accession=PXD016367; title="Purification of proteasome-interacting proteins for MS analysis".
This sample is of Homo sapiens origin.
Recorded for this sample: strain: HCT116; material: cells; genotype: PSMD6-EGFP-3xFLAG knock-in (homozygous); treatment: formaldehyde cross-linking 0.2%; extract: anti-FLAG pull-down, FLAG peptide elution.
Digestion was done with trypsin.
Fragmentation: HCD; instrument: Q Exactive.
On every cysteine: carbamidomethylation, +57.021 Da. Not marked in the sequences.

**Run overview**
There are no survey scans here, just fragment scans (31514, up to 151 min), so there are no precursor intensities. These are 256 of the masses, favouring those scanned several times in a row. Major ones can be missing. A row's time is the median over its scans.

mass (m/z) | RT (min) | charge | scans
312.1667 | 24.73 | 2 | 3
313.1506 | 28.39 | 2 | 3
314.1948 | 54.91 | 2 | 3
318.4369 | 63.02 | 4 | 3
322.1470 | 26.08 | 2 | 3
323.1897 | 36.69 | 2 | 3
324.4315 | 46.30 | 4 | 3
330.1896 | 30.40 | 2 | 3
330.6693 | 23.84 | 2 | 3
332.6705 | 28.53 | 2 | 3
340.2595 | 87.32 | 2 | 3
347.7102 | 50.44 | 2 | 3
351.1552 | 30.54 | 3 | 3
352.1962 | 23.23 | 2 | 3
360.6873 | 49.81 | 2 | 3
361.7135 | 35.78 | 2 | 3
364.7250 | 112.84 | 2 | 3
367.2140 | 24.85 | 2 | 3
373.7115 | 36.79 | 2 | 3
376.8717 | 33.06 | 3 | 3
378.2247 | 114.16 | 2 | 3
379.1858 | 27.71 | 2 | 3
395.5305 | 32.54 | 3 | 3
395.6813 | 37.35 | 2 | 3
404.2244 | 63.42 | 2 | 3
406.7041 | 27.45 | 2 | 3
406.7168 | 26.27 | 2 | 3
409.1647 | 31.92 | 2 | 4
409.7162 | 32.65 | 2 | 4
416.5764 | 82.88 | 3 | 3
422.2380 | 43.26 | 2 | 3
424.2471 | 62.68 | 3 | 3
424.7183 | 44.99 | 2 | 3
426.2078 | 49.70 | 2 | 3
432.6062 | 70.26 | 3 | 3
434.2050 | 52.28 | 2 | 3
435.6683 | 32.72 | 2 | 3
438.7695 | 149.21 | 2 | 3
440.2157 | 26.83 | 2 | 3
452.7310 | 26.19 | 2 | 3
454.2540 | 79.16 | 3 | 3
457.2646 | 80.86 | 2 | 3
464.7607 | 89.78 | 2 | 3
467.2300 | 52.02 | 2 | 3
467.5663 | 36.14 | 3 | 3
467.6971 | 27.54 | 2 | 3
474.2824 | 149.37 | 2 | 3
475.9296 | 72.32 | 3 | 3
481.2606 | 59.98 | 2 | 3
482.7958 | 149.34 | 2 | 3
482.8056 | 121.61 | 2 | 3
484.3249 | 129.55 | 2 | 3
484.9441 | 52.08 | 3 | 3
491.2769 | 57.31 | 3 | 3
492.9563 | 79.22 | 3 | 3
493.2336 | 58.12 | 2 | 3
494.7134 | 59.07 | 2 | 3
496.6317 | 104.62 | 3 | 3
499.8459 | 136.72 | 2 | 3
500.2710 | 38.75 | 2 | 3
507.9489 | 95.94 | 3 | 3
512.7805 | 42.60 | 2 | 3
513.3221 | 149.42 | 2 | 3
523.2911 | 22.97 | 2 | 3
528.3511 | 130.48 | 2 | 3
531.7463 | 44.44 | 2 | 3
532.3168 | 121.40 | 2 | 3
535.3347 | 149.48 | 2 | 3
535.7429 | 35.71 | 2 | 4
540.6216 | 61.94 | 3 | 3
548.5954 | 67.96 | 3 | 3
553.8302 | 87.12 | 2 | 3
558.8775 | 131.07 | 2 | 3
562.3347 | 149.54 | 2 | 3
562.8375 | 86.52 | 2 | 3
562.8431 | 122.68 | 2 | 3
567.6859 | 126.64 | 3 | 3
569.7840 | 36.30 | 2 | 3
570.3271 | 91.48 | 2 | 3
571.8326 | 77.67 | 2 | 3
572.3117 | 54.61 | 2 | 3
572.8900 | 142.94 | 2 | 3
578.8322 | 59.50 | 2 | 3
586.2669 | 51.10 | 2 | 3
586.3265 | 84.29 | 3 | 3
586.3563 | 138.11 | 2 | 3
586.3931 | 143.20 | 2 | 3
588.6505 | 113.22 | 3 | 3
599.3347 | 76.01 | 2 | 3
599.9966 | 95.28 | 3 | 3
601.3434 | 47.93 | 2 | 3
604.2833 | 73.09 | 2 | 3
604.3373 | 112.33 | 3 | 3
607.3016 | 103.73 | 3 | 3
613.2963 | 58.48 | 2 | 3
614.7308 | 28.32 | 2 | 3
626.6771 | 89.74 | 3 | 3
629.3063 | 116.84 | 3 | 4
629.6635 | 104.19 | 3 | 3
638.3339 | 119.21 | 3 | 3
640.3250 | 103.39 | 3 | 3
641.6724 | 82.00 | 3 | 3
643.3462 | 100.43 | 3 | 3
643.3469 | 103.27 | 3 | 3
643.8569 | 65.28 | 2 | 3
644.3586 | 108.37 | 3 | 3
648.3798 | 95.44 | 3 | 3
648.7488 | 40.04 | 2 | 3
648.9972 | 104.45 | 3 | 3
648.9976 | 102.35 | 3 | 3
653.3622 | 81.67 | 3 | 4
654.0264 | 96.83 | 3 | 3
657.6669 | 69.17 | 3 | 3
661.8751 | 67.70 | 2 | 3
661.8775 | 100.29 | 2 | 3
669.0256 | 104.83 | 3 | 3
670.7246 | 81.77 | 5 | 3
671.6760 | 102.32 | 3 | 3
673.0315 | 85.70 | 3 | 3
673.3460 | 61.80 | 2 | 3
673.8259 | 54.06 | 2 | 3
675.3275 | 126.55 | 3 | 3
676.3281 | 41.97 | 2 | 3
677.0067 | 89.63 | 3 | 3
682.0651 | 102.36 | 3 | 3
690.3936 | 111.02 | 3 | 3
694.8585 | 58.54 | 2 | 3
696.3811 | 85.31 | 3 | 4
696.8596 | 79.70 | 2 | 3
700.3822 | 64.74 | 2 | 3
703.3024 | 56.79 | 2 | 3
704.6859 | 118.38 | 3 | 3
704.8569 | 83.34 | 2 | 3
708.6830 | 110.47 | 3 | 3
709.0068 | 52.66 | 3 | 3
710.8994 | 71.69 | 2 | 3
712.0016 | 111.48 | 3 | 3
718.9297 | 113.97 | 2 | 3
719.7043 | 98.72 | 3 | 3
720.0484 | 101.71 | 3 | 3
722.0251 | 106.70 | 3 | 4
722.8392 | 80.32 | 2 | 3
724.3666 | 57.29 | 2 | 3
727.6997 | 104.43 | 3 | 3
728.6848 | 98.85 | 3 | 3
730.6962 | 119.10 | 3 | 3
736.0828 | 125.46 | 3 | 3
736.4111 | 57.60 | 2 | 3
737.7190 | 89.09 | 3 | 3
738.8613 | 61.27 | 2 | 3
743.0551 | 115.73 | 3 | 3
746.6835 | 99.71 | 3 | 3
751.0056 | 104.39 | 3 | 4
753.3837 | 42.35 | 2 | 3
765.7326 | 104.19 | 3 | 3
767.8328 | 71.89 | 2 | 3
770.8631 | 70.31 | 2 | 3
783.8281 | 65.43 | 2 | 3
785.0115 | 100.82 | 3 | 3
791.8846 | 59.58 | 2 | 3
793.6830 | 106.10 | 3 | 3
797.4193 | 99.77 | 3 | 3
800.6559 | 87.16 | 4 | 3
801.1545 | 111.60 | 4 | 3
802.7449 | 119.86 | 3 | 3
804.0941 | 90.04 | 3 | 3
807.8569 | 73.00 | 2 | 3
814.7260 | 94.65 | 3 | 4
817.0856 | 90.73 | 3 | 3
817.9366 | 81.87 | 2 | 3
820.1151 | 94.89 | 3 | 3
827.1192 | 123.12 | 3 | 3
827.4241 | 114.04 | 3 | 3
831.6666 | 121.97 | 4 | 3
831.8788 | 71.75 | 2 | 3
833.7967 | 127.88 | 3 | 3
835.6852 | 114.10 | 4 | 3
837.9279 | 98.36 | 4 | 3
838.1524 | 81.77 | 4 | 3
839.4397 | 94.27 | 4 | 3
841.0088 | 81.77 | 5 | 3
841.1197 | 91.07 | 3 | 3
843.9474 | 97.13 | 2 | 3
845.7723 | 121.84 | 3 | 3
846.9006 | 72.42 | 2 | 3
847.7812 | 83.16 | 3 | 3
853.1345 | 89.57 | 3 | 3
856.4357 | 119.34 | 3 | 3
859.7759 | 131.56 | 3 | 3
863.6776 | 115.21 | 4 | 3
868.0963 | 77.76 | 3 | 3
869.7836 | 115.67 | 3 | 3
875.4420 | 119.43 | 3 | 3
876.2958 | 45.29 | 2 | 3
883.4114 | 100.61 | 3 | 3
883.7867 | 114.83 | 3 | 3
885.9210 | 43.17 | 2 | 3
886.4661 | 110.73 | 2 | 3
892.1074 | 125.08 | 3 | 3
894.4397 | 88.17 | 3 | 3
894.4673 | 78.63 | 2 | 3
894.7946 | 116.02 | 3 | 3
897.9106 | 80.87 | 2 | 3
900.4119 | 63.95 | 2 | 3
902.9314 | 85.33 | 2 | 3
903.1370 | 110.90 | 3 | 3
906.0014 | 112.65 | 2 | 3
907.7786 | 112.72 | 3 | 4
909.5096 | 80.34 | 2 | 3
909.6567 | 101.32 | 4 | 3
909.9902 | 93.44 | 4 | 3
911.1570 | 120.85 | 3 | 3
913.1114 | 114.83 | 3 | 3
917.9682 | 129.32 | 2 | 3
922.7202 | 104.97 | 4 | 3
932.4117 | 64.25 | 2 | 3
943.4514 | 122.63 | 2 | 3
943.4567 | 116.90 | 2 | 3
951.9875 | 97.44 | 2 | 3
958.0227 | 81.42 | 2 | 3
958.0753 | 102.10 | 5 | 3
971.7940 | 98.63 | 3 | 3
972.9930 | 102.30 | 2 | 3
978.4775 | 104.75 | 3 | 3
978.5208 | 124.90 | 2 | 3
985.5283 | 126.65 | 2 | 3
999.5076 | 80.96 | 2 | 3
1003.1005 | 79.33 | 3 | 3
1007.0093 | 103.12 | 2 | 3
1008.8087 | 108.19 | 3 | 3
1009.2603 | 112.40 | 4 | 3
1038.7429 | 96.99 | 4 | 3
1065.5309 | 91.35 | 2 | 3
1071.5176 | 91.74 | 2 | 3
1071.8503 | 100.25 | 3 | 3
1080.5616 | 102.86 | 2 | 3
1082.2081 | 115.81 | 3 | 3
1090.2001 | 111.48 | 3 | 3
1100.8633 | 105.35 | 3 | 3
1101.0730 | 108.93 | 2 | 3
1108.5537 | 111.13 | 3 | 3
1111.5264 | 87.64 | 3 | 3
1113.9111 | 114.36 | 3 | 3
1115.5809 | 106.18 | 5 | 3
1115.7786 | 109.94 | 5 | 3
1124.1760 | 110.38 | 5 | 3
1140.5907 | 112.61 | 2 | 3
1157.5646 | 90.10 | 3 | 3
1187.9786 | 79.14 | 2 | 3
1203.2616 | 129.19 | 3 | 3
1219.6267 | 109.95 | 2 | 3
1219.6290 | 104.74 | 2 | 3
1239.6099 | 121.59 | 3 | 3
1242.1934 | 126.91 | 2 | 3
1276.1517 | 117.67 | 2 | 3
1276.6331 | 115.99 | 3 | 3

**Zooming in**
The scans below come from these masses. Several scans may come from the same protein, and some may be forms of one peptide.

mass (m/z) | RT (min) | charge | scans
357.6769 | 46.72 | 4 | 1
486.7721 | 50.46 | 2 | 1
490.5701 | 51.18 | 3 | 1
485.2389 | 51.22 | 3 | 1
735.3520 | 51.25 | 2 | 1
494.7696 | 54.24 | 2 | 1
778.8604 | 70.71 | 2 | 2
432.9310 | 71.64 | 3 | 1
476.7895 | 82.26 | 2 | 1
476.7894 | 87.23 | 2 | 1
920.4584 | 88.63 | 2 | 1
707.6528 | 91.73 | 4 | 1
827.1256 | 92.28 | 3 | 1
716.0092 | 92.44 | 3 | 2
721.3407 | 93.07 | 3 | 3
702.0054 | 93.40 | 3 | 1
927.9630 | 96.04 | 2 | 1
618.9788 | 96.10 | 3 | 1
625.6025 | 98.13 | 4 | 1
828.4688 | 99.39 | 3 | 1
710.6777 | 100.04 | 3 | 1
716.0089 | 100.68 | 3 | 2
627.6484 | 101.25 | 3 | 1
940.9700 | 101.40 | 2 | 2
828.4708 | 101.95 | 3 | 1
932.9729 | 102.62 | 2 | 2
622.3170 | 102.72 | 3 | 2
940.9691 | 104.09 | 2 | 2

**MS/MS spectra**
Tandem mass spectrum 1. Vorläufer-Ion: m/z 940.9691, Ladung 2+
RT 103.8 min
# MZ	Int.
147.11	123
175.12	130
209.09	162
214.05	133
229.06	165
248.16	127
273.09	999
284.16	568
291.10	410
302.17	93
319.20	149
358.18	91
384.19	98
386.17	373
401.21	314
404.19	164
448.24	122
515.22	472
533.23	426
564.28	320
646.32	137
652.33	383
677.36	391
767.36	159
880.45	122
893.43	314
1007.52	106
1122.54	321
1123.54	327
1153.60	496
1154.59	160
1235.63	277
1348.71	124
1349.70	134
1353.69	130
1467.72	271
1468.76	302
Ions assigned:
y1: 147.11
y2: 248.16
y3: 319.20
y4: 448.24
y6: 652.33
y7: 767.36
y8: 880.45
y10: 1122.54
y11: 1235.63
y12: 1348.71
b2: 291.10
b3: 404.19
b4: 533.23
b5: 646.32
y3-17: 302.17
b2-18: 273.09
b3-18: 386.17
b4-18: 515.22
y10 13C: 1123.54
y12 13C: 1349.70
Matches:
1) (ac)-TM(ox)LELLNQLDGFEATK: 90%
Source protein: 26S proteasome regulatory subunit 8 (PSMC5, P62195)

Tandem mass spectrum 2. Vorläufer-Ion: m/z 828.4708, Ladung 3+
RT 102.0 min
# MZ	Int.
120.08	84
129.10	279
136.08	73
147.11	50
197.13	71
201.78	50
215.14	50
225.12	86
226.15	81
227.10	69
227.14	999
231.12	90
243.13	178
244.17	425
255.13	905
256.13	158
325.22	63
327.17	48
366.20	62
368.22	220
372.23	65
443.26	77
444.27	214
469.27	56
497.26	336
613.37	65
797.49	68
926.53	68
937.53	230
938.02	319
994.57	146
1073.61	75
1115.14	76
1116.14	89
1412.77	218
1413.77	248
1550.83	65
Ions assigned:
y1: 147.11
y2: 244.17
y3: 372.23
y4: 443.26
y6: 613.37
y8: 797.49
y9: 926.53
y10: 1073.61
y13: 1412.77
y17(2+): 937.53
y20(2+): 1115.14
b2: 255.13
b3: 368.22
b4: 497.26
y1-18: 129.10
y2-18: 226.15
a2: 227.14
a4: 469.27
internal-PV: 197.13
internal-IE-28: 215.14
internal-IE-18: 225.12
internal-PE: 227.10
internal-IE: 243.13
internal-PVK: 325.22
F immonium: 120.08
y17(2+) 13C: 938.02
y13 13C: 1413.77
Matches:
1) (+26)-EVIELPVKHPELFEALGIAQPK: 90%
Source protein: 26S proteasome regulatory subunit 8 (PSMC5, P62195)

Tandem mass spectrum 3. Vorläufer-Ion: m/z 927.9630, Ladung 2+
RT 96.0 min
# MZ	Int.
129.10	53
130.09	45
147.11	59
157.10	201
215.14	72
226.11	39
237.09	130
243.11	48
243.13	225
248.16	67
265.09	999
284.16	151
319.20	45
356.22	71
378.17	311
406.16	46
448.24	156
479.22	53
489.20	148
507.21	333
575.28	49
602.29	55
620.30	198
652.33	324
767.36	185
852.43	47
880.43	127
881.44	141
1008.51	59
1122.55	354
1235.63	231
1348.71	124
Against scan 1, the neutral mass is about 26.01 Da lighter. The peaks in common include that scan's y3, y4, y6, y7, y8, y10, y11 and y12. Moved by the same mass: that scan's b2 to 265.09, b3 to 378.17, b4 to 507.21, b5 to 620.30.
Ions assigned:
y1: 147.11
y2: 248.16
y3: 319.20
y4: 448.24
y6: 652.33
y7: 767.36
y8: 880.43
y9: 1008.51
y10: 1122.55
y11: 1235.63
y12: 1348.71
b2: 265.09
b3: 378.17
b4: 507.21
b5: 620.30
y1-18: 129.10
y1-17: 130.09
b4-18: 489.20
b5-18: 602.29
a2: 237.09
a4: 479.22
internal-LE-28: 215.14
internal-LE: 243.13
internal-M(diox)LE: 406.16
y8 13C: 881.44
Matches:
1) TM(diox)LELLNQLDGFEATK: 90%
Source protein: 26S proteasome regulatory subunit 8 (PSMC5, P62195)

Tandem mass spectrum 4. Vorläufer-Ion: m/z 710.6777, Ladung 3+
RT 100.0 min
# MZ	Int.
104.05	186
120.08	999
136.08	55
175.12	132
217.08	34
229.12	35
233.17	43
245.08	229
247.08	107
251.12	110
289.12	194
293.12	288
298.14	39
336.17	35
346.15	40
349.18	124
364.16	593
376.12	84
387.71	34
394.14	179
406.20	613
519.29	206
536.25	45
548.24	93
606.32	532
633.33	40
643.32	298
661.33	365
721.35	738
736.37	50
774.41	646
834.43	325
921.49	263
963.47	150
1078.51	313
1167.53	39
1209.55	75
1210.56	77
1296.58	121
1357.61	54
Ions assigned:
y1: 175.12
y3: 349.18
y4: 406.20
y5: 519.29
y6: 606.32
y7: 721.35
y8: 834.43
y9: 963.47
y10: 1078.51
b2: 293.12
b3: 364.16
b5: 548.24
b6: 661.33
b7: 774.41
b7(2+): 387.71
b8: 921.49
b11: 1296.58
b3-18: 346.15
b6-18: 643.32
a3: 336.17
internal-DE-28: 217.08
internal-ID: 229.12
internal-DE: 245.08
internal-MD: 247.08
internal-MDE: 376.12
internal-FMD: 394.14
M immonium: 104.05
F immonium: 120.08
Matches:
1) (+26)-EHAPSIIFMDEIDSIGSSR: 90%
Source protein: 26S proteasome regulatory subunit 8 (PSMC5, P62195)

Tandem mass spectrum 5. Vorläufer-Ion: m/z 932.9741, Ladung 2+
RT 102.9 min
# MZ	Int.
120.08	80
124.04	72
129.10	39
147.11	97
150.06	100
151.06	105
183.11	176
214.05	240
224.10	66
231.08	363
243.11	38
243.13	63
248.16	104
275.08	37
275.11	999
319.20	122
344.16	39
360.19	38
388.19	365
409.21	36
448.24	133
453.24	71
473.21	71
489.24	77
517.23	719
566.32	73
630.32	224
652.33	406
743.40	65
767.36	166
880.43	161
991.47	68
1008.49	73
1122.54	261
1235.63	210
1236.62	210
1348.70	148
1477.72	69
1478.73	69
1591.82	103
Compared with scan 1, the neutral mass is about 15.99 Da lighter. The peaks in common include that scan's y2, y3, y4, y6, y7, y10, y11 and y12. Moved by the same mass: scan 1's b2 to 275.11, b3 to 388.19, b4 to 517.23, b5 to 630.32.
Ions assigned:
y1: 147.11
y2: 248.16
y3: 319.20
y4: 448.24
y6: 652.33
y7: 767.36
y8: 880.43
y9: 1008.49
y10: 1122.54
y11: 1235.63
y12: 1348.70
b2: 275.11
b3: 388.19
b4: 517.23
b5: 630.32
b6: 743.40
y1-18: 129.10
y9-17: 991.47
b4-64: 453.24
b5-64: 566.32
a3: 360.19
a4: 489.24
internal-NQ: 243.11
internal-LE: 243.13
F immonium: 120.08
Matches:
1) (+26)-TM(ox)LELLNQLDGFEATK: 90%
Source protein: 26S proteasome regulatory subunit 8 (PSMC5, P62195)

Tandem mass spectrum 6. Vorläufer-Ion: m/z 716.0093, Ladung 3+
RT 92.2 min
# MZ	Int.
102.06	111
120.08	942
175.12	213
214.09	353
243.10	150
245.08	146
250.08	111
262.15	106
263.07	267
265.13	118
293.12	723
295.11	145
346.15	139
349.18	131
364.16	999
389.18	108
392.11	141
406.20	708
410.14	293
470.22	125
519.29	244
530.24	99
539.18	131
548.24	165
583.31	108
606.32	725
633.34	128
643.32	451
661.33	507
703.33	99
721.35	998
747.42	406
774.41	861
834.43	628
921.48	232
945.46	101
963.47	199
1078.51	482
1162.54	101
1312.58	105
Relative to scan 4, the neutral mass is about 15.99 Da heavier. Shared peaks include that scan's y3, y4, y5, y6, y7, y8, y9 and y10. Shifted by that mass: scan 4's b11 to 1312.58.
Ions assigned:
y1: 175.12
y2: 262.15
y3: 349.18
y4: 406.20
y5: 519.29
y6: 606.32
y7: 721.35
y8: 834.43
y9: 963.47
y10: 1078.51
b2: 293.12
b3: 364.16
b5: 548.24
b6: 661.33
b7: 774.41
b8: 921.48
b11: 1312.58
y4-17: 389.18
y7-18: 703.33
y9-18: 945.46
b5-18: 530.24
b6-18: 643.32
a2: 265.13
a6: 633.34
internal-DE: 245.08
internal-M(ox)D: 263.07
internal-FM(ox): 295.11
internal-M(ox)DE: 392.11
internal-FM(ox)D: 410.14
internal-FM(ox)DE: 539.18
E immonium: 102.06
F immonium: 120.08
Matches:
1) (+26)-EHAPSIIFM(ox)DEIDSIGSSR: 90%
Source protein: 26S proteasome regulatory subunit 8 (PSMC5, P62195)

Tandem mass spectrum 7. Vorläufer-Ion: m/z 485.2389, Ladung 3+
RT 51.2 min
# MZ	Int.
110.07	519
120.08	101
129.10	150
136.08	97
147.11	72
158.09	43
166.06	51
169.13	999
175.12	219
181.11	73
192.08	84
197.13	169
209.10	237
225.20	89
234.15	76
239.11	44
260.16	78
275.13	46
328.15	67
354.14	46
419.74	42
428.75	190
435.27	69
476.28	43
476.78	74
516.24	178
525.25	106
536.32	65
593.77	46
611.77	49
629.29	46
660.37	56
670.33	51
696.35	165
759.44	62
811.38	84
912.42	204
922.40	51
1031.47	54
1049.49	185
Ions assigned:
y1: 175.12
y3: 435.27
y4: 536.32
y5: 696.35
y6: 811.38
y7: 912.42
y8: 1049.49
y8(2+): 525.25
y9(2+): 593.77
y10(2+): 629.29
b2: 197.13
y1-17: 158.09
y8-18: 1031.47
y8-18(2+): 516.24
a2: 169.13
internal-AH-28: 181.11
internal-AH: 209.10
internal-HT: 239.11
internal-HH: 275.13
internal-HTD: 354.14
H immonium: 110.07
F immonium: 120.08
Matches:
1) (+26)-AVAHHTDCTFIR: 85%
2) another sequence or form: 15%
Source protein: 26S proteasome regulatory subunit 8 (PSMC5, P62195)

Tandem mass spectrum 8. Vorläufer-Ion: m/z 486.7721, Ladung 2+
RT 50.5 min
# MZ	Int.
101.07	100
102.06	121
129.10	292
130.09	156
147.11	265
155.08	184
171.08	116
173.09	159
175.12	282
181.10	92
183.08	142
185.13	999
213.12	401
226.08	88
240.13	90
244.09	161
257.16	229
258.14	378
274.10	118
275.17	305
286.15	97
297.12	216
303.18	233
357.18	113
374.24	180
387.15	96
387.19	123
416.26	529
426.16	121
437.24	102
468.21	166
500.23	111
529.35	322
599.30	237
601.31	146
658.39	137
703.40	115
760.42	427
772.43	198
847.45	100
Ions assigned:
y1: 147.11
y2: 275.17
y3: 374.24
y6: 703.40
y7: 760.42
y8: 847.45
b2: 213.12
b4: 357.18
b6: 599.30
y1-18: 129.10
y1-17: 130.09
y2-18: 257.16
y2-17: 258.14
b5-18: 468.21
a2: 185.13
internal-GSE: 274.10
internal-GSEL: 387.19
Q immonium: 101.07
E immonium: 102.06
Matches:
1) (+26)-VSGSELVQK: 90%
Source protein: 26S proteasome regulatory subunit 8 (PSMC5, P62195)

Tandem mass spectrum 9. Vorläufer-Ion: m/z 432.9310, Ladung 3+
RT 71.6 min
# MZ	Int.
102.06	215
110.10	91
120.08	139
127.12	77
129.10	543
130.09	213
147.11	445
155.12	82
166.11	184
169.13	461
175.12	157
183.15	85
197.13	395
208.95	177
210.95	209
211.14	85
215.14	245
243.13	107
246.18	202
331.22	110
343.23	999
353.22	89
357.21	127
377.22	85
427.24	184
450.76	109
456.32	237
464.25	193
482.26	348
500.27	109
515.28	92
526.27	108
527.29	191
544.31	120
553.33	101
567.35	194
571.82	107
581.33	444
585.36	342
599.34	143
Ions assigned:
y1: 147.11
y2: 246.18
y3: 343.23
y4: 456.32
y5: 585.36
b2: 243.13
b4: 500.27
b5: 599.34
y1-18: 129.10
y1-17: 130.09
y5-18: 567.35
b3-18: 353.22
b4-18: 482.26
b5-18: 581.33
a1: 102.06
a2: 215.14
internal-PV-28: 169.13
internal-LP-28: 183.15
internal-PV: 197.13
internal-LP: 211.14
internal-KEV: 357.21
Matches:
1) EIKEVIELPVK: 99%
Source protein: 26S proteasome regulatory subunit 8 (PSMC5, P62195)

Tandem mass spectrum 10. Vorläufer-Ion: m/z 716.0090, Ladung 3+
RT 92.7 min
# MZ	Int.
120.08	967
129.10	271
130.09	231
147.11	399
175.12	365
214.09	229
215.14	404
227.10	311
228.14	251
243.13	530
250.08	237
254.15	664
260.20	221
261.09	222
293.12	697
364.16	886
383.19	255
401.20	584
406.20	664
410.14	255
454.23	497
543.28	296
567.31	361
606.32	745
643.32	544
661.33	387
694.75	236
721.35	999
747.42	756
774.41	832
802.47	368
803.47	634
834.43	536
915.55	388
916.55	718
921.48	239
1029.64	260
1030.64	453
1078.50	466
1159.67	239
The same precursor as scan 6. Recurring here: that scan's b7, b8, y1, y4, y6, y7, y8 and y10.
Ions assigned:
y1: 175.12
y4: 406.20
y6: 606.32
y7: 721.35
y8: 834.43
y10: 1078.50
b2: 293.12
b3: 364.16
b6: 661.33
b7: 774.41
b8: 921.48
b6-18: 643.32
internal-EI-28: 215.14
internal-EI: 243.13
internal-FM(ox)D: 410.14
F immonium: 120.08
Matches:
1) (+26)-EHAPSIIFM(ox)DEIDSIGSSR: 85%
2) another sequence or form: 15%
Source protein: 26S proteasome regulatory subunit 8 (PSMC5, P62195)

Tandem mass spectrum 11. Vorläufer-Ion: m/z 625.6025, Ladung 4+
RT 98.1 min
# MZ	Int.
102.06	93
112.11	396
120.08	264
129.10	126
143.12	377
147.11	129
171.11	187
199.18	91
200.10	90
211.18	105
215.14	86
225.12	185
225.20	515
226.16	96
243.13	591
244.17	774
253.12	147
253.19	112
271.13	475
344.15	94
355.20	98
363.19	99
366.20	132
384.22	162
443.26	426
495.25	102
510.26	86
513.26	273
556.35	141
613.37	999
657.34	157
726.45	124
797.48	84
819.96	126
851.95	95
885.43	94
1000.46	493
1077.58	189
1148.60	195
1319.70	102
Ions assigned:
y1: 147.11
y2: 244.17
y4: 443.26
y5: 556.35
y6: 613.37
y7: 726.45
y8: 797.48
b2: 271.13
b3: 384.22
b4: 513.26
b14(2+): 851.95
y1-18: 129.10
y2-18: 226.16
y3-17: 355.20
b2-18: 253.12
b3-18: 366.20
b4-18: 495.25
a2: 243.13
internal-LG-28: 143.12
internal-LG: 171.11
internal-AQ: 200.10
E immonium: 102.06
F immonium: 120.08
Matches:
1) (ac)-EVIELPVKHPELFEALGIAQPK: 35%
2) another sequence or form: 65%
Source protein: 26S proteasome regulatory subunit 8 (PSMC5, P62195), if the peptide is right

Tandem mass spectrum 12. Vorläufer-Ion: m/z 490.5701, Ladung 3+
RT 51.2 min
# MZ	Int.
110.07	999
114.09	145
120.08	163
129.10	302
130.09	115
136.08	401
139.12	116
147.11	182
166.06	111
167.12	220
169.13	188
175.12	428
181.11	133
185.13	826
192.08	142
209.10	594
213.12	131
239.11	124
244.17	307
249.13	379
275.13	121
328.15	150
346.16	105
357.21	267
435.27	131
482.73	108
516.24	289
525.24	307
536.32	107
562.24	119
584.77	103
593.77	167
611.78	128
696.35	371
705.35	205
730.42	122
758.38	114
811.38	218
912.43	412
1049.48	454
Against scan 7, this peptide measures about 15.99 Da heavier. The peaks in common include that scan's y3, y4, y5, y6, y7, y8, y8(2+) and y9(2+). Moved by the same mass: scan 7's b2 to 213.12.
Ions assigned:
y1: 175.12
y3: 435.27
y4: 536.32
y5: 696.35
y6: 811.38
y7: 912.43
y8: 1049.48
y8(2+): 525.24
y9(2+): 593.77
b2: 213.12
y8-18(2+): 516.24
y9-18(2+): 584.77
a2: 185.13
internal-AH-28: 181.11
internal-AH: 209.10
internal-HT: 239.11
internal-HH: 275.13
internal-AHH: 346.16
H immonium: 110.07
F immonium: 120.08
Matches:
1) (ac)-AVAHHTDCTFIR: 80%
2) another sequence or form: 20%
Source protein: 26S proteasome regulatory subunit 8 (PSMC5, P62195), if the peptide is right

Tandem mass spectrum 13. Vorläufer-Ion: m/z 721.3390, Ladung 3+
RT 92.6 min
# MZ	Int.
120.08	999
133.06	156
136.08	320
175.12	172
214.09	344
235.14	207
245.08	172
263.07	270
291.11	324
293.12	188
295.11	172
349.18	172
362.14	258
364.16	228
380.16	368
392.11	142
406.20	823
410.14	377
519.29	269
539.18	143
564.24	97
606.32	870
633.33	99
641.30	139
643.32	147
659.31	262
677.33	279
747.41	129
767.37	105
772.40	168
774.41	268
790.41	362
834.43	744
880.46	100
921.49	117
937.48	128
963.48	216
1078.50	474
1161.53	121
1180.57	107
Relative to scan 6, this peptide measures about 15.99 Da heavier. Recurring here: that scan's y1, y3, y4, y5, y6, y8, y9 and y10. Shifted by that mass: scan 6's b3 to 380.16, b5 to 564.24, b6 to 677.33, b7 to 790.41, b8 to 937.48.
Ions assigned:
y1: 175.12
y3: 349.18
y4: 406.20
y5: 519.29
y6: 606.32
y8: 834.43
y9: 963.48
y10: 1078.50
b3: 380.16
b5: 564.24
b6: 677.33
b7: 790.41
b8: 937.48
b2-18: 291.11
b3-18: 362.14
b6-18: 659.31
b7-18: 772.40
internal-DE: 245.08
internal-M(ox)D: 263.07
internal-FM(ox): 295.11
internal-M(ox)DE: 392.11
internal-FM(ox)D: 410.14
internal-FM(ox)DE: 539.18
F immonium: 120.08
Matches:
1) (ac)-EHAPSIIFM(ox)DEIDSIGSSR: 85%
2) another sequence or form: 15%
Source protein: 26S proteasome regulatory subunit 8 (PSMC5, P62195)

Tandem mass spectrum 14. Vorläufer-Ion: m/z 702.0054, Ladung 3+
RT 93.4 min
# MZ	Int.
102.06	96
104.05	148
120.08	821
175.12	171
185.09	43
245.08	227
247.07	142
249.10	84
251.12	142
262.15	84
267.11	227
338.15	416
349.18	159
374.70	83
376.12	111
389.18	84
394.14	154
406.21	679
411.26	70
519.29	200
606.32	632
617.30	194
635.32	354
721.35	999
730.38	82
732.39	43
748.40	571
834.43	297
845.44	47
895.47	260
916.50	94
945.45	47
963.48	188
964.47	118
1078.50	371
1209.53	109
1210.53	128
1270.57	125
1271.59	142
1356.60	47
Relative to scan 4, the neutral mass is about 26.02 Da lighter. The peaks in common include that scan's y3, y4, y5, y6, y7, y8, y9 and y10. Shifted by that mass, divided by the ion's charge: that scan's b2 to 267.11, b3 to 338.15, b6 to 635.32, b7 to 748.40, b7(2+) to 374.70.
Ions assigned:
y1: 175.12
y2: 262.15
y3: 349.18
y4: 406.21
y5: 519.29
y6: 606.32
y7: 721.35
y8: 834.43
y9: 963.48
y10: 1078.50
y12: 1356.60
b2: 267.11
b3: 338.15
b6: 635.32
b7: 748.40
b7(2+): 374.70
b8: 895.47
b11: 1270.57
y4-17: 389.18
b2-18: 249.10
b6-18: 617.30
b7-18: 730.38
a1: 102.06
internal-PS: 185.09
internal-DE: 245.08
internal-MD: 247.07
internal-MDE: 376.12
internal-FMD: 394.14
internal-PSII: 411.26
M immonium: 104.05
F immonium: 120.08
Matches:
1) EHAPSIIFMDEIDSIGSSR: 99%
Source protein: 26S proteasome regulatory subunit 8 (PSMC5, P62195)

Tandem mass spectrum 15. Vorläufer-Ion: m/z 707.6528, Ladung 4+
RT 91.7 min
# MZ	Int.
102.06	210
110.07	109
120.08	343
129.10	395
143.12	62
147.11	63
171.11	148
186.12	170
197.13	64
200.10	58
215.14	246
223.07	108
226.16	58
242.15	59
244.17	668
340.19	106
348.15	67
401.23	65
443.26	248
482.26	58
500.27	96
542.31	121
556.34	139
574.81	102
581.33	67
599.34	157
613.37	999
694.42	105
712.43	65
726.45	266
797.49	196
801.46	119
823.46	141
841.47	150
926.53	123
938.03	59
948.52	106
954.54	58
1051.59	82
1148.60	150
Against scan 9, the neutral mass is about 1530.81 Da heavier. Recurring here: that scan's b4, b5 and y1.
Ions assigned:
y1: 147.11
y2: 244.17
y4: 443.26
y5: 556.34
y6: 613.37
y7: 726.45
y8: 797.49
y9: 926.53
b4: 500.27
b5: 599.34
b6: 712.43
b7: 841.47
b8: 954.54
b9: 1051.59
y1-18: 129.10
y2-18: 226.16
b4-18: 482.26
b5-18: 581.33
b6-18: 694.42
b7-18: 823.46
a1: 102.06
a2: 215.14
internal-LG-28: 143.12
internal-LG: 171.11
internal-PV: 197.13
internal-AQ: 200.10
internal-ALG: 242.15
internal-ELP: 340.19
internal-FEA: 348.15
H immonium: 110.07
F immonium: 120.08
Matches:
1) EIKEVIELPVKHPELFEALGIAQPK: 99%
Source protein: 26S proteasome regulatory subunit 8 (PSMC5, P62195)

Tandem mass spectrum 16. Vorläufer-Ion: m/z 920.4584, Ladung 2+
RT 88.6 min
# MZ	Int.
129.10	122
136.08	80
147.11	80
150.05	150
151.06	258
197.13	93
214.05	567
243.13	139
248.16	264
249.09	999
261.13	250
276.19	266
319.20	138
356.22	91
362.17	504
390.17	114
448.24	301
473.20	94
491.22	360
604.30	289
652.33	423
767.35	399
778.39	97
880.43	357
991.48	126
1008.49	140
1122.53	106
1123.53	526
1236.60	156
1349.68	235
Relative to scan 5, the neutral mass is about 25.03 Da lighter. The peaks in common include scan 5's y1, y2, y3, y4, y6, y7, y8 and y9.
Ions assigned:
y1: 147.11
y2: 248.16
y3: 319.20
y4: 448.24
y6: 652.33
y7: 767.35
y8: 880.43
y9: 1008.49
y10: 1123.53
y11: 1236.60
y12: 1349.68
b2: 249.09
b3: 362.17
b4: 491.22
b5: 604.30
y1-18: 129.10
y9-17: 991.48
b4-18: 473.20
internal-LE: 243.13
internal-M(ox)L: 261.13
internal-LEL: 356.22
internal-M(ox)LE: 390.17
Matches:
1) TM(ox)LELLN(deam)QLDGFEATK: 98%
Source protein: 26S proteasome regulatory subunit 8 (PSMC5, P62195)

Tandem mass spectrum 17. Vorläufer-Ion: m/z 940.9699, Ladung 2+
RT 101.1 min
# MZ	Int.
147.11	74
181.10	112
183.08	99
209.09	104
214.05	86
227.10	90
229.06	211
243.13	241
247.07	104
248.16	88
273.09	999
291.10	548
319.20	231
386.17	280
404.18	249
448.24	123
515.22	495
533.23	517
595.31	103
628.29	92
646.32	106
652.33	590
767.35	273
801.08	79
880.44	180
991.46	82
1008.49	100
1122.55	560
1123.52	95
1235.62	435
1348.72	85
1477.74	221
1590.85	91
The same precursor as scan 1, but 3 min earlier. Recurring here: that scan's y3, y4, y6, y7, y8, y10, y11 and y12.
Ions assigned:
y1: 147.11
y2: 248.16
y3: 319.20
y4: 448.24
y5: 595.31
y6: 652.33
y7: 767.35
y8: 880.44
y9: 1008.49
y10: 1122.55
y11: 1235.62
y12: 1348.72
y13: 1477.74
y14: 1590.85
b2: 291.10
b3: 404.18
b4: 533.23
b5: 646.32
y9-17: 991.46
b2-64: 227.10
b2-18: 273.09
b3-18: 386.17
b4-18: 515.22
b5-18: 628.29
internal-LE: 243.13
Matches:
1) (ac)-TM(ox)LELLNQLDGFEATK: 80%
2) another sequence or form: 20%
Source protein: 26S proteasome regulatory subunit 8 (PSMC5, P62195), if the peptide is right

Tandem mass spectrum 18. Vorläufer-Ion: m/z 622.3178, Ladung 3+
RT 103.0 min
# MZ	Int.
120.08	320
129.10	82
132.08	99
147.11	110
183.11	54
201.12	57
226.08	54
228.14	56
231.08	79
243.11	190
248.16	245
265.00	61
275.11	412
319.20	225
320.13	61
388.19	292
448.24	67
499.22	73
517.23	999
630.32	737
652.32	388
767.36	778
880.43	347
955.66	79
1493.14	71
Same neutral mass as scan 5, at another charge and at about the same time. The peaks in common include scan 5's b5, y1, y2, y3, y4, y6, y7 and y8.
Ions assigned:
y1: 147.11
y2: 248.16
y3: 319.20
y4: 448.24
y6: 652.32
y7: 767.36
y8: 880.43
b2: 275.11
b3: 388.19
b4: 517.23
b5: 630.32
y1-18: 129.10
b4-18: 499.22
internal-LN: 228.14
internal-NQ: 243.11
internal-DGF: 320.13
F immonium: 120.08
Matches:
1) (+26)-TM(ox)LELLNQLDGFEATK: 90%
Source protein: 26S proteasome regulatory subunit 8 (PSMC5, P62195)

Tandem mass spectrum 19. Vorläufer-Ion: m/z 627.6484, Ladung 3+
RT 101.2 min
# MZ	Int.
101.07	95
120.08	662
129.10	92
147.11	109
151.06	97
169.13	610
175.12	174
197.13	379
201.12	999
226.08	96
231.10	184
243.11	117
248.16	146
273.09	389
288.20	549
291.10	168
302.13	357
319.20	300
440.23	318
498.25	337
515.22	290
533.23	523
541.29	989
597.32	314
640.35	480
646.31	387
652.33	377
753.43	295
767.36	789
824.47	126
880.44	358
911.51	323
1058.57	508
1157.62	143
The same neutral mass as scan 1, at another charge, but 3 min earlier. Shared peaks include that scan's b4, b5, y1, y2, y3, y6, y7 and y8.
Ions assigned:
y1: 147.11
y2: 248.16
y3: 319.20
y6: 652.33
y7: 767.36
y8: 880.44
b2: 291.10
b4: 533.23
b5: 646.31
y1-18: 129.10
b2-18: 273.09
b4-18: 515.22
internal-EAT: 302.13
Q immonium: 101.07
F immonium: 120.08
Matches:
1) (ac)-TM(ox)LELLNQLDGFEATK: 90%
Source protein: 26S proteasome regulatory subunit 8 (PSMC5, P62195)

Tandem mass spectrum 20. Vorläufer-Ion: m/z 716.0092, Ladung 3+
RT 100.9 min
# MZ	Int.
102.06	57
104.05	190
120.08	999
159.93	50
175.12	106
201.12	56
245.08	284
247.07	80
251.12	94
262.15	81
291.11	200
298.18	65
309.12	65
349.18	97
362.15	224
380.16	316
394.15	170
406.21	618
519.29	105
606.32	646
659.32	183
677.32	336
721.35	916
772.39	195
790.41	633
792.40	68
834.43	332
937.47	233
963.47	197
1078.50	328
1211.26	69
Against scan 13, this peptide measures about 15.99 Da lighter. Recurring here: that scan's y1, y3, y4, y5, y6, y8, y9 and y10.
Ions assigned:
y1: 175.12
y2: 262.15
y3: 349.18
y4: 406.21
y5: 519.29
y6: 606.32
y7: 721.35
y8: 834.43
y9: 963.47
y10: 1078.50
b2: 309.12
b3: 380.16
b6: 677.32
b7: 790.41
b8: 937.47
b2-18: 291.11
b3-18: 362.15
b6-18: 659.32
b7-18: 772.39
internal-SI: 201.12
internal-DE: 245.08
internal-MD: 247.07
internal-PSI: 298.18
internal-FMD: 394.15
E immonium: 102.06
M immonium: 104.05
F immonium: 120.08
Matches:
1) (ac)-EHAPSIIFMDEIDSIGSSR: 85%
2) another sequence or form: 15%
Source protein: 26S proteasome regulatory subunit 8 (PSMC5, P62195)

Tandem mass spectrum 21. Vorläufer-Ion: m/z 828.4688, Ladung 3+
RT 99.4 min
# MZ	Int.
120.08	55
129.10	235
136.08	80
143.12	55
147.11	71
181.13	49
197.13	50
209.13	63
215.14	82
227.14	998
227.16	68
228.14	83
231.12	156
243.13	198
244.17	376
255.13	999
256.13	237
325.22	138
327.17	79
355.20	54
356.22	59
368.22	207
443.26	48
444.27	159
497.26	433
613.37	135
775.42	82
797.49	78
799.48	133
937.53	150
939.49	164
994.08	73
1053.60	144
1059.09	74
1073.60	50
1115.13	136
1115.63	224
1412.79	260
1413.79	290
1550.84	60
The same precursor as scan 2, but 3 min earlier. The peaks in common include that scan's y2, y4, y6, y8, y10, y13, y17(2+) and y20(2+).
Ions assigned:
y1: 147.11
y2: 244.17
y4: 443.26
y6: 613.37
y8: 797.49
y10: 1073.60
y13: 1412.79
y17(2+): 937.53
y18(2+): 994.08
y20(2+): 1115.13
b2: 255.13
b3: 368.22
b4: 497.26
y1-18: 129.10
y3-17: 355.20
a2: 227.14
internal-PV: 197.13
internal-IE-28: 215.14
internal-IE: 243.13
internal-PVK: 325.22
internal-IEL: 356.22
F immonium: 120.08
y20(2+) 13C: 1115.63
y13 13C: 1413.79
Matches:
1) (+26)-EVIELPVKHPELFEALGIAQPK: 90%
Source protein: 26S proteasome regulatory subunit 8 (PSMC5, P62195)

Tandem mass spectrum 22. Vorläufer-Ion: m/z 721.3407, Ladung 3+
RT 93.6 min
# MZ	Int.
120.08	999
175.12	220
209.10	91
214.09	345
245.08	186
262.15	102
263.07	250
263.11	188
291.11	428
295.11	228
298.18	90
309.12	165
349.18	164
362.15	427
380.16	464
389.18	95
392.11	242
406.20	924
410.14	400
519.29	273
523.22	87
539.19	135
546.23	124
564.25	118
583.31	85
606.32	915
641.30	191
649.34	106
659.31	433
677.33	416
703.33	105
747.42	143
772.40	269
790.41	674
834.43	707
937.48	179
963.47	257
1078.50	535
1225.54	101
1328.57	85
Same precursor as scan 13. Shared peaks include that scan's y1, y3, y4, y5, y6, y8, y9 and y10.
Ions assigned:
y1: 175.12
y2: 262.15
y3: 349.18
y4: 406.20
y5: 519.29
y6: 606.32
y8: 834.43
y9: 963.47
y10: 1078.50
y11: 1225.54
b2: 309.12
b3: 380.16
b5: 564.25
b6: 677.33
b7: 790.41
b8: 937.48
b11: 1328.57
y4-17: 389.18
y7-18: 703.33
b2-18: 291.11
b3-18: 362.15
b5-18: 546.23
b6-18: 659.31
b7-18: 772.40
a6: 649.34
internal-HA: 209.10
internal-DE: 245.08
internal-M(ox)D: 263.07
internal-FM(ox): 295.11
internal-PSI: 298.18
internal-M(ox)DE: 392.11
internal-FM(ox)D: 410.14
internal-IFM(ox)D: 523.22
F immonium: 120.08
Matches:
1) (ac)-EHAPSIIFM(ox)DEIDSIGSSR: 90%
Source protein: 26S proteasome regulatory subunit 8 (PSMC5, P62195)

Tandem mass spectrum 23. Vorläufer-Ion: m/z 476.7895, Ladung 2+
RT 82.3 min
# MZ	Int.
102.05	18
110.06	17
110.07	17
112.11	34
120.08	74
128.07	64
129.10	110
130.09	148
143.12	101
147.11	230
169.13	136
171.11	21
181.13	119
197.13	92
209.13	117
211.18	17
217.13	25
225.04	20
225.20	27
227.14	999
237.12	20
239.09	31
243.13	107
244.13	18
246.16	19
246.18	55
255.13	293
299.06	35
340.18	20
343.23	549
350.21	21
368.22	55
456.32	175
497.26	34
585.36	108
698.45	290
Against scan 21, the neutral mass is about 1530.82 Da lighter. Shared peaks include scan 21's b2, b3, b4 and y1.
Ions assigned:
y1: 147.11
y2: 246.18
y3: 343.23
y4: 456.32
y5: 585.36
y6: 698.45
b2: 255.13
b3: 368.22
b4: 497.26
y1-18: 129.10
y1-17: 130.09
b2-18: 237.12
b3-18: 350.21
a1: 128.07
a2: 227.14
internal-PV-28: 169.13
internal-PV: 197.13
internal-IE: 243.13
internal-ELP: 340.18
E immonium: 102.05
Matches:
1) (+26)-EVIELPVK: 85%
2) another sequence or form: 15%
Source protein: 26S proteasome regulatory subunit 8 (PSMC5, P62195)

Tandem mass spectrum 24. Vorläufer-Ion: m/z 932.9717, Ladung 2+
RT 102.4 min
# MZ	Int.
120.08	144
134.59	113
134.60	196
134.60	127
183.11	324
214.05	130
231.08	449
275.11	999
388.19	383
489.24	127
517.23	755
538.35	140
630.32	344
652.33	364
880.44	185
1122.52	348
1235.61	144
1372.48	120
Ions assigned:
y6: 652.33
y8: 880.44
b2: 275.11
b3: 388.19
b4: 517.23
b5: 630.32
a4: 489.24
F immonium: 120.08
Matches:
1) (ac)-TMLELLNQLDGFEATK: 40%
2) another sequence or form: 60%
Source protein: 26S proteasome regulatory subunit 8 (PSMC5, P62195), if the peptide is right

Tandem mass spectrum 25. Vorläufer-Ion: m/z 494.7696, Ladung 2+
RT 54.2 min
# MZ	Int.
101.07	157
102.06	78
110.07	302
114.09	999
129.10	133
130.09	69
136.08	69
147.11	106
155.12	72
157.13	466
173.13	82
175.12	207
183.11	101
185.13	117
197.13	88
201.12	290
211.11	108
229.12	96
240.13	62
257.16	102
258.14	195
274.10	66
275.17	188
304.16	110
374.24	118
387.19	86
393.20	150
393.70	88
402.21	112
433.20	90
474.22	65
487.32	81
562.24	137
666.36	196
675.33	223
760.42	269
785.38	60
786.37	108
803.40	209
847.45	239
Compared with scan 8, the neutral mass is about 16.00 Da heavier. Recurring here: scan 8's y1, y2, y3, y7 and y8. Moved by the same mass: scan 8's b2 to 229.12.
Ions assigned:
y1: 147.11
y2: 275.17
y3: 374.24
y4: 487.32
y7: 760.42
y8: 847.45
b2: 229.12
y1-18: 129.10
y1-17: 130.09
y2-18: 257.16
b2-18: 211.11
a1: 114.09
a2: 201.12
a3: 258.14
internal-GSE: 274.10
internal-GSEL: 387.19
Q immonium: 101.07
E immonium: 102.06
Matches:
1) (ac)-VSGSELVQK: 85%
2) another sequence or form: 15%
Source protein: 26S proteasome regulatory subunit 8 (PSMC5, P62195)

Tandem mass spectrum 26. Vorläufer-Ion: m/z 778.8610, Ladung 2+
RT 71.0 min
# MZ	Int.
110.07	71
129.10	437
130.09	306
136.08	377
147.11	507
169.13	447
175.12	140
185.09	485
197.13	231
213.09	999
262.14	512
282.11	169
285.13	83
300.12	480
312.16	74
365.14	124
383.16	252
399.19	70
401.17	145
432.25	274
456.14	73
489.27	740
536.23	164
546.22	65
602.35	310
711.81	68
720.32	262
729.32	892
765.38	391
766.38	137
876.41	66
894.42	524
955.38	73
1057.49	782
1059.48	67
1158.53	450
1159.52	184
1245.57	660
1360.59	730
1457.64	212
Ions assigned:
y1: 147.11
y2: 262.14
y4: 432.25
y5: 489.27
y6: 602.35
y7: 765.38
y8: 894.42
y9: 1057.49
y10: 1158.53
y11: 1245.57
y12: 1360.59
y13: 1457.64
y13(2+): 729.32
b2: 197.13
b3: 312.16
b4: 399.19
b8: 955.38
y1-18: 129.10
y1-17: 130.09
y8-18: 876.41
y13-18(2+): 720.32
a2: 169.13
internal-PD-28: 185.09
internal-PD: 213.09
internal-PDS-18: 282.11
internal-PDS: 300.12
internal-PDST: 401.17
internal-YEM(diox): 456.14
Y immonium: 136.08
Matches:
1) VPDSTYEM(diox)IGGLDK: 90%
Source protein: 26S proteasome regulatory subunit 8 (PSMC5, P62195)

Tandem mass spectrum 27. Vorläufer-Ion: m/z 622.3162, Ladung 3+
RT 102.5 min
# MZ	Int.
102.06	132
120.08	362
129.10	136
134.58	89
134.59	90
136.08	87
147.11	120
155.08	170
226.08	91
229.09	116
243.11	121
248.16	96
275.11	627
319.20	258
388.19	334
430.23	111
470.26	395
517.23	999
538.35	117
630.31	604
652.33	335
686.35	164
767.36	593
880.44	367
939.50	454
Against scan 19, this peptide measures about 16.00 Da lighter. Shared peaks include scan 19's y1, y2, y3, y6, y7 and y8. Shifted by that mass: that scan's b2 to 275.11, b4 to 517.23, b5 to 630.31.
Ions assigned:
y1: 147.11
y2: 248.16
y3: 319.20
y6: 652.33
y7: 767.36
y8: 880.44
b2: 275.11
b3: 388.19
b4: 517.23
b5: 630.31
y1-18: 129.10
y4-18: 430.23
internal-NQ: 243.11
E immonium: 102.06
F immonium: 120.08
Matches:
1) (ac)-TMLELLNQLDGFEATK: 85%
2) another sequence or form: 15%
Source protein: 26S proteasome regulatory subunit 8 (PSMC5, P62195)

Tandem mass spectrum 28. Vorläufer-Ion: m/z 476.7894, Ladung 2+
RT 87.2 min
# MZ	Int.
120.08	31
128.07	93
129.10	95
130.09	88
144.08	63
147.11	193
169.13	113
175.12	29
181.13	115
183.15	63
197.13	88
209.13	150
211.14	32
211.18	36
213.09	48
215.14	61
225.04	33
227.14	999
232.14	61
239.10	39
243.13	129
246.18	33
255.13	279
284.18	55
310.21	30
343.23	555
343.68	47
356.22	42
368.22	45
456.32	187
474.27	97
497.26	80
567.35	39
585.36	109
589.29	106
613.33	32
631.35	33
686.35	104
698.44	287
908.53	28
Same precursor as scan 23, but 5 min later. The peaks in common include scan 23's b3, b4, y1, y2, y3, y4, y5 and y6.
Ions assigned:
y1: 147.11
y2: 246.18
y3: 343.23
y4: 456.32
y5: 585.36
y6: 698.44
b2: 255.13
b3: 368.22
b4: 497.26
y1-18: 129.10
y1-17: 130.09
y5-18: 567.35
y5-18(2+): 284.18
a1: 128.07
a2: 227.14
internal-PV-28: 169.13
internal-LP-28: 183.15
internal-PV: 197.13
internal-LP: 211.14
internal-IE-28: 215.14
internal-IE: 243.13
internal-LPV: 310.21
internal-IEL: 356.22
Matches:
1) (+26)-EVIELPVK: 90%
Source protein: 26S proteasome regulatory subunit 8 (PSMC5, P62195)

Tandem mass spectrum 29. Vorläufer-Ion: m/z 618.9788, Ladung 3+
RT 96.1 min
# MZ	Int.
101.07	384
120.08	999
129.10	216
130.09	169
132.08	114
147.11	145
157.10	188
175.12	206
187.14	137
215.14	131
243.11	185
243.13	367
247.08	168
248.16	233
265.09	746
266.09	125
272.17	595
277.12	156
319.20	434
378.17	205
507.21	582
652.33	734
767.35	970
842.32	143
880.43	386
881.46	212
The same neutral mass as scan 3, at another charge and at about the same time. Shared peaks include that scan's b3, b4, y1, y2, y3, y6, y7 and y8.
Ions assigned:
y1: 147.11
y2: 248.16
y3: 319.20
y6: 652.33
y7: 767.35
y8: 880.43
b2: 265.09
b3: 378.17
b4: 507.21
y1-18: 129.10
y1-17: 130.09
b2-18: 247.08
internal-LE-28: 215.14
internal-NQ: 243.11
internal-LE: 243.13
internal-M(diox)L: 277.12
Q immonium: 101.07
F immonium: 120.08
Matches:
1) TM(diox)LELLNQLDGFEATK: 90%
Source protein: 26S proteasome regulatory subunit 8 (PSMC5, P62195)

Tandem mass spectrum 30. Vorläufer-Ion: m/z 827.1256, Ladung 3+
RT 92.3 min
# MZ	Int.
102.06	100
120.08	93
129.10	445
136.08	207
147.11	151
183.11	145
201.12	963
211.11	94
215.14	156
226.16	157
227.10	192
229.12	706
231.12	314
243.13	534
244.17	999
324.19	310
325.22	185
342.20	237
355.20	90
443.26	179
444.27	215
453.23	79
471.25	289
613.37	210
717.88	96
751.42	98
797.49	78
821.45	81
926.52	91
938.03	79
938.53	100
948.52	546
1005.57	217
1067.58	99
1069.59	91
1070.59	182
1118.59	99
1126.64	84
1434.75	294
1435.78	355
Ions assigned:
y1: 147.11
y2: 244.17
y4: 443.26
y6: 613.37
y8: 797.49
y13: 1434.75
y13(2+): 717.88
y19(2+): 1069.59
b2: 229.12
b3: 342.20
b4: 471.25
b20(2+): 1118.59
y1-18: 129.10
y2-18: 226.16
y3-17: 355.20
b2-18: 211.11
b3-18: 324.19
b4-18: 453.23
a1: 102.06
a2: 201.12
prec-17(3+): 821.45
internal-IE-28: 215.14
internal-PE: 227.10
internal-IE: 243.13
internal-PVK: 325.22
F immonium: 120.08
Matches:
1) EVIELPVKHPELFEALGIAQPK plus a sodium ion in place of a proton (+21.982 Da), site not determined: 40%
2) another sequence or form: 60%
Source protein: 26S proteasome regulatory subunit 8 (PSMC5, P62195), if the peptide is right

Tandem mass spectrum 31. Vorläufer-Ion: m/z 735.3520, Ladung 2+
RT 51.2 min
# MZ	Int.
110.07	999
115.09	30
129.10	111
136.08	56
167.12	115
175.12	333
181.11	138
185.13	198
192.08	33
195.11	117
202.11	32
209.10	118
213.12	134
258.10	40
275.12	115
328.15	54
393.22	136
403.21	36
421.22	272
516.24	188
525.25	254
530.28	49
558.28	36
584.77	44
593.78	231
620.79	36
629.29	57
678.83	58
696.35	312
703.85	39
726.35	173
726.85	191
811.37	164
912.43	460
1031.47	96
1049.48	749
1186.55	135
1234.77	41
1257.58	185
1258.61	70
Compared with scan 7, the neutral mass is about 15.99 Da heavier. The peaks in common include scan 7's y1, y5, y6, y7, y8, y8(2+), y9(2+) and y10(2+). Moved by the same mass: that scan's b2 to 213.12.
Ions assigned:
y1: 175.12
y5: 696.35
y6: 811.37
y7: 912.43
y8: 1049.48
y8(2+): 525.25
y9: 1186.55
y9(2+): 593.78
y10: 1257.58
y10(2+): 629.29
y11(2+): 678.83
b2: 213.12
b4: 421.22
b5: 558.28
y8-18: 1031.47
y8-18(2+): 516.24
y9-18(2+): 584.77
y10-17(2+): 620.79
b2-18: 195.11
b4-18: 403.21
a2: 185.13
a4: 393.22
a5: 530.28
prec-18(2+): 726.35
prec-17(2+): 726.85
internal-AH-28: 181.11
internal-AH: 209.10
internal-HH: 275.12
H immonium: 110.07
Matches:
1) (ac)-AVAHHTDCTFIR: 85%
2) another sequence or form: 15%
Source protein: 26S proteasome regulatory subunit 8 (PSMC5, P62195)

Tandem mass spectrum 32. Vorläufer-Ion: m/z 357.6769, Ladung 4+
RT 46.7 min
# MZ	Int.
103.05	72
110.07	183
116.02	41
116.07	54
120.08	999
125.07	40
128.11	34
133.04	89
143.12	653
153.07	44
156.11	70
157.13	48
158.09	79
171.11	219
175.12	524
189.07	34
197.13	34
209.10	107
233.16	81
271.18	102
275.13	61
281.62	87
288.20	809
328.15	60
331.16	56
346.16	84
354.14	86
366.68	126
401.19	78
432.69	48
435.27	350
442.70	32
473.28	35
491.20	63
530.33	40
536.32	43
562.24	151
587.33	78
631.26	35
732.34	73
Compared with scan 7, this peptide measures about 26.02 Da lighter. Recurring here: that scan's y1, y3 and y4. Shifted by that mass: scan 7's b2 to 171.11.
Ions assigned:
y1: 175.12
y2: 288.20
y3: 435.27
y4: 536.32
b2: 171.11
b7: 732.34
b7(2+): 366.68
y1-17: 158.09
y2-17: 271.18
a2: 143.12
internal-AH: 209.10
internal-HH: 275.13
internal-AHH: 346.16
internal-HTD: 354.14
internal-HHTD: 491.20
H immonium: 110.07
F immonium: 120.08
C(cam) immonium: 133.04
Matches:
1) AVAHHTDCTFIR: 99%
Source protein: 26S proteasome regulatory subunit 8 (PSMC5, P62195)

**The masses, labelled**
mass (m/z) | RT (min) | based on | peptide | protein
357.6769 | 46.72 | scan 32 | AVAHHTDCTFIR | PSMC5
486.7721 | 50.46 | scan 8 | (+26)-VSGSELVQK | PSMC5
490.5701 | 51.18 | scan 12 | (ac)-AVAHHTDCTFIR (uncertain) | PSMC5, if the peptide is right
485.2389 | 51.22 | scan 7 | (+26)-AVAHHTDCTFIR | PSMC5
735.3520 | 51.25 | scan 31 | (ac)-AVAHHTDCTFIR | PSMC5
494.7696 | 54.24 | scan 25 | (ac)-VSGSELVQK | PSMC5
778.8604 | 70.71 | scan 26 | VPDSTYEM(diox)IGGLDK | PSMC5
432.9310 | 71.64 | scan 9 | EIKEVIELPVK | PSMC5
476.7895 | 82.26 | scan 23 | (+26)-EVIELPVK | PSMC5
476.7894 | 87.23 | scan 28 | (+26)-EVIELPVK | PSMC5
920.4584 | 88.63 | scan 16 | TM(ox)LELLN(deam)QLDGFEATK | PSMC5
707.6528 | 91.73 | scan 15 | EIKEVIELPVKHPELFEALGIAQPK | PSMC5
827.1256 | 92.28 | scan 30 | EVIELPVKHPELFEALGIAQPK plus a sodium ion in place of a proton (+21.982 Da), site not determined (only a guess) | PSMC5, if the peptide is right
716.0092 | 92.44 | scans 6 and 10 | (+26)-EHAPSIIFM(ox)DEIDSIGSSR | PSMC5
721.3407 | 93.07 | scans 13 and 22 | (ac)-EHAPSIIFM(ox)DEIDSIGSSR | PSMC5
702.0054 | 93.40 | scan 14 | EHAPSIIFMDEIDSIGSSR | PSMC5
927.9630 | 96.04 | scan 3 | TM(diox)LELLNQLDGFEATK | PSMC5
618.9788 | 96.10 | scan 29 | TM(diox)LELLNQLDGFEATK | PSMC5
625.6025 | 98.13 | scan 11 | (ac)-EVIELPVKHPELFEALGIAQPK (only a guess) | PSMC5, if the peptide is right
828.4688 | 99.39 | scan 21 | (+26)-EVIELPVKHPELFEALGIAQPK | PSMC5
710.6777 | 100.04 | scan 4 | (+26)-EHAPSIIFMDEIDSIGSSR | PSMC5
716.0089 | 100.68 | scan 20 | (ac)-EHAPSIIFMDEIDSIGSSR | PSMC5
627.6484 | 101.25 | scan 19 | (ac)-TM(ox)LELLNQLDGFEATK | PSMC5
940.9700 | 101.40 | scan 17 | (ac)-TM(ox)LELLNQLDGFEATK (uncertain) | PSMC5, if the peptide is right
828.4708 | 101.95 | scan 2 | (+26)-EVIELPVKHPELFEALGIAQPK | PSMC5
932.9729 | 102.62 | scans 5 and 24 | (+26)-TM(ox)LELLNQLDGFEATK | PSMC5
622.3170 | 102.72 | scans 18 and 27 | (+26)-TM(ox)LELLNQLDGFEATK | PSMC5
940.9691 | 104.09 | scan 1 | (ac)-TM(ox)LELLNQLDGFEATK | PSMC5

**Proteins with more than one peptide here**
- Scans 1, 2, 3, 4, 5, 6, 7, 8, 9, 10, 13, 14, 15, 16, 18, 19, 20, 21, 22, 23, 25, 26, 27, 28, 29, 31 and 32: 9 peptides of 26S proteasome regulatory subunit 8 (PSMC5, P62195). These scans cover residues 143-156, 160-184, 202-222, 240-258 and 272-287 of its 406 residues. Scans 11, 12, 17, 24 and 30 may belong here too.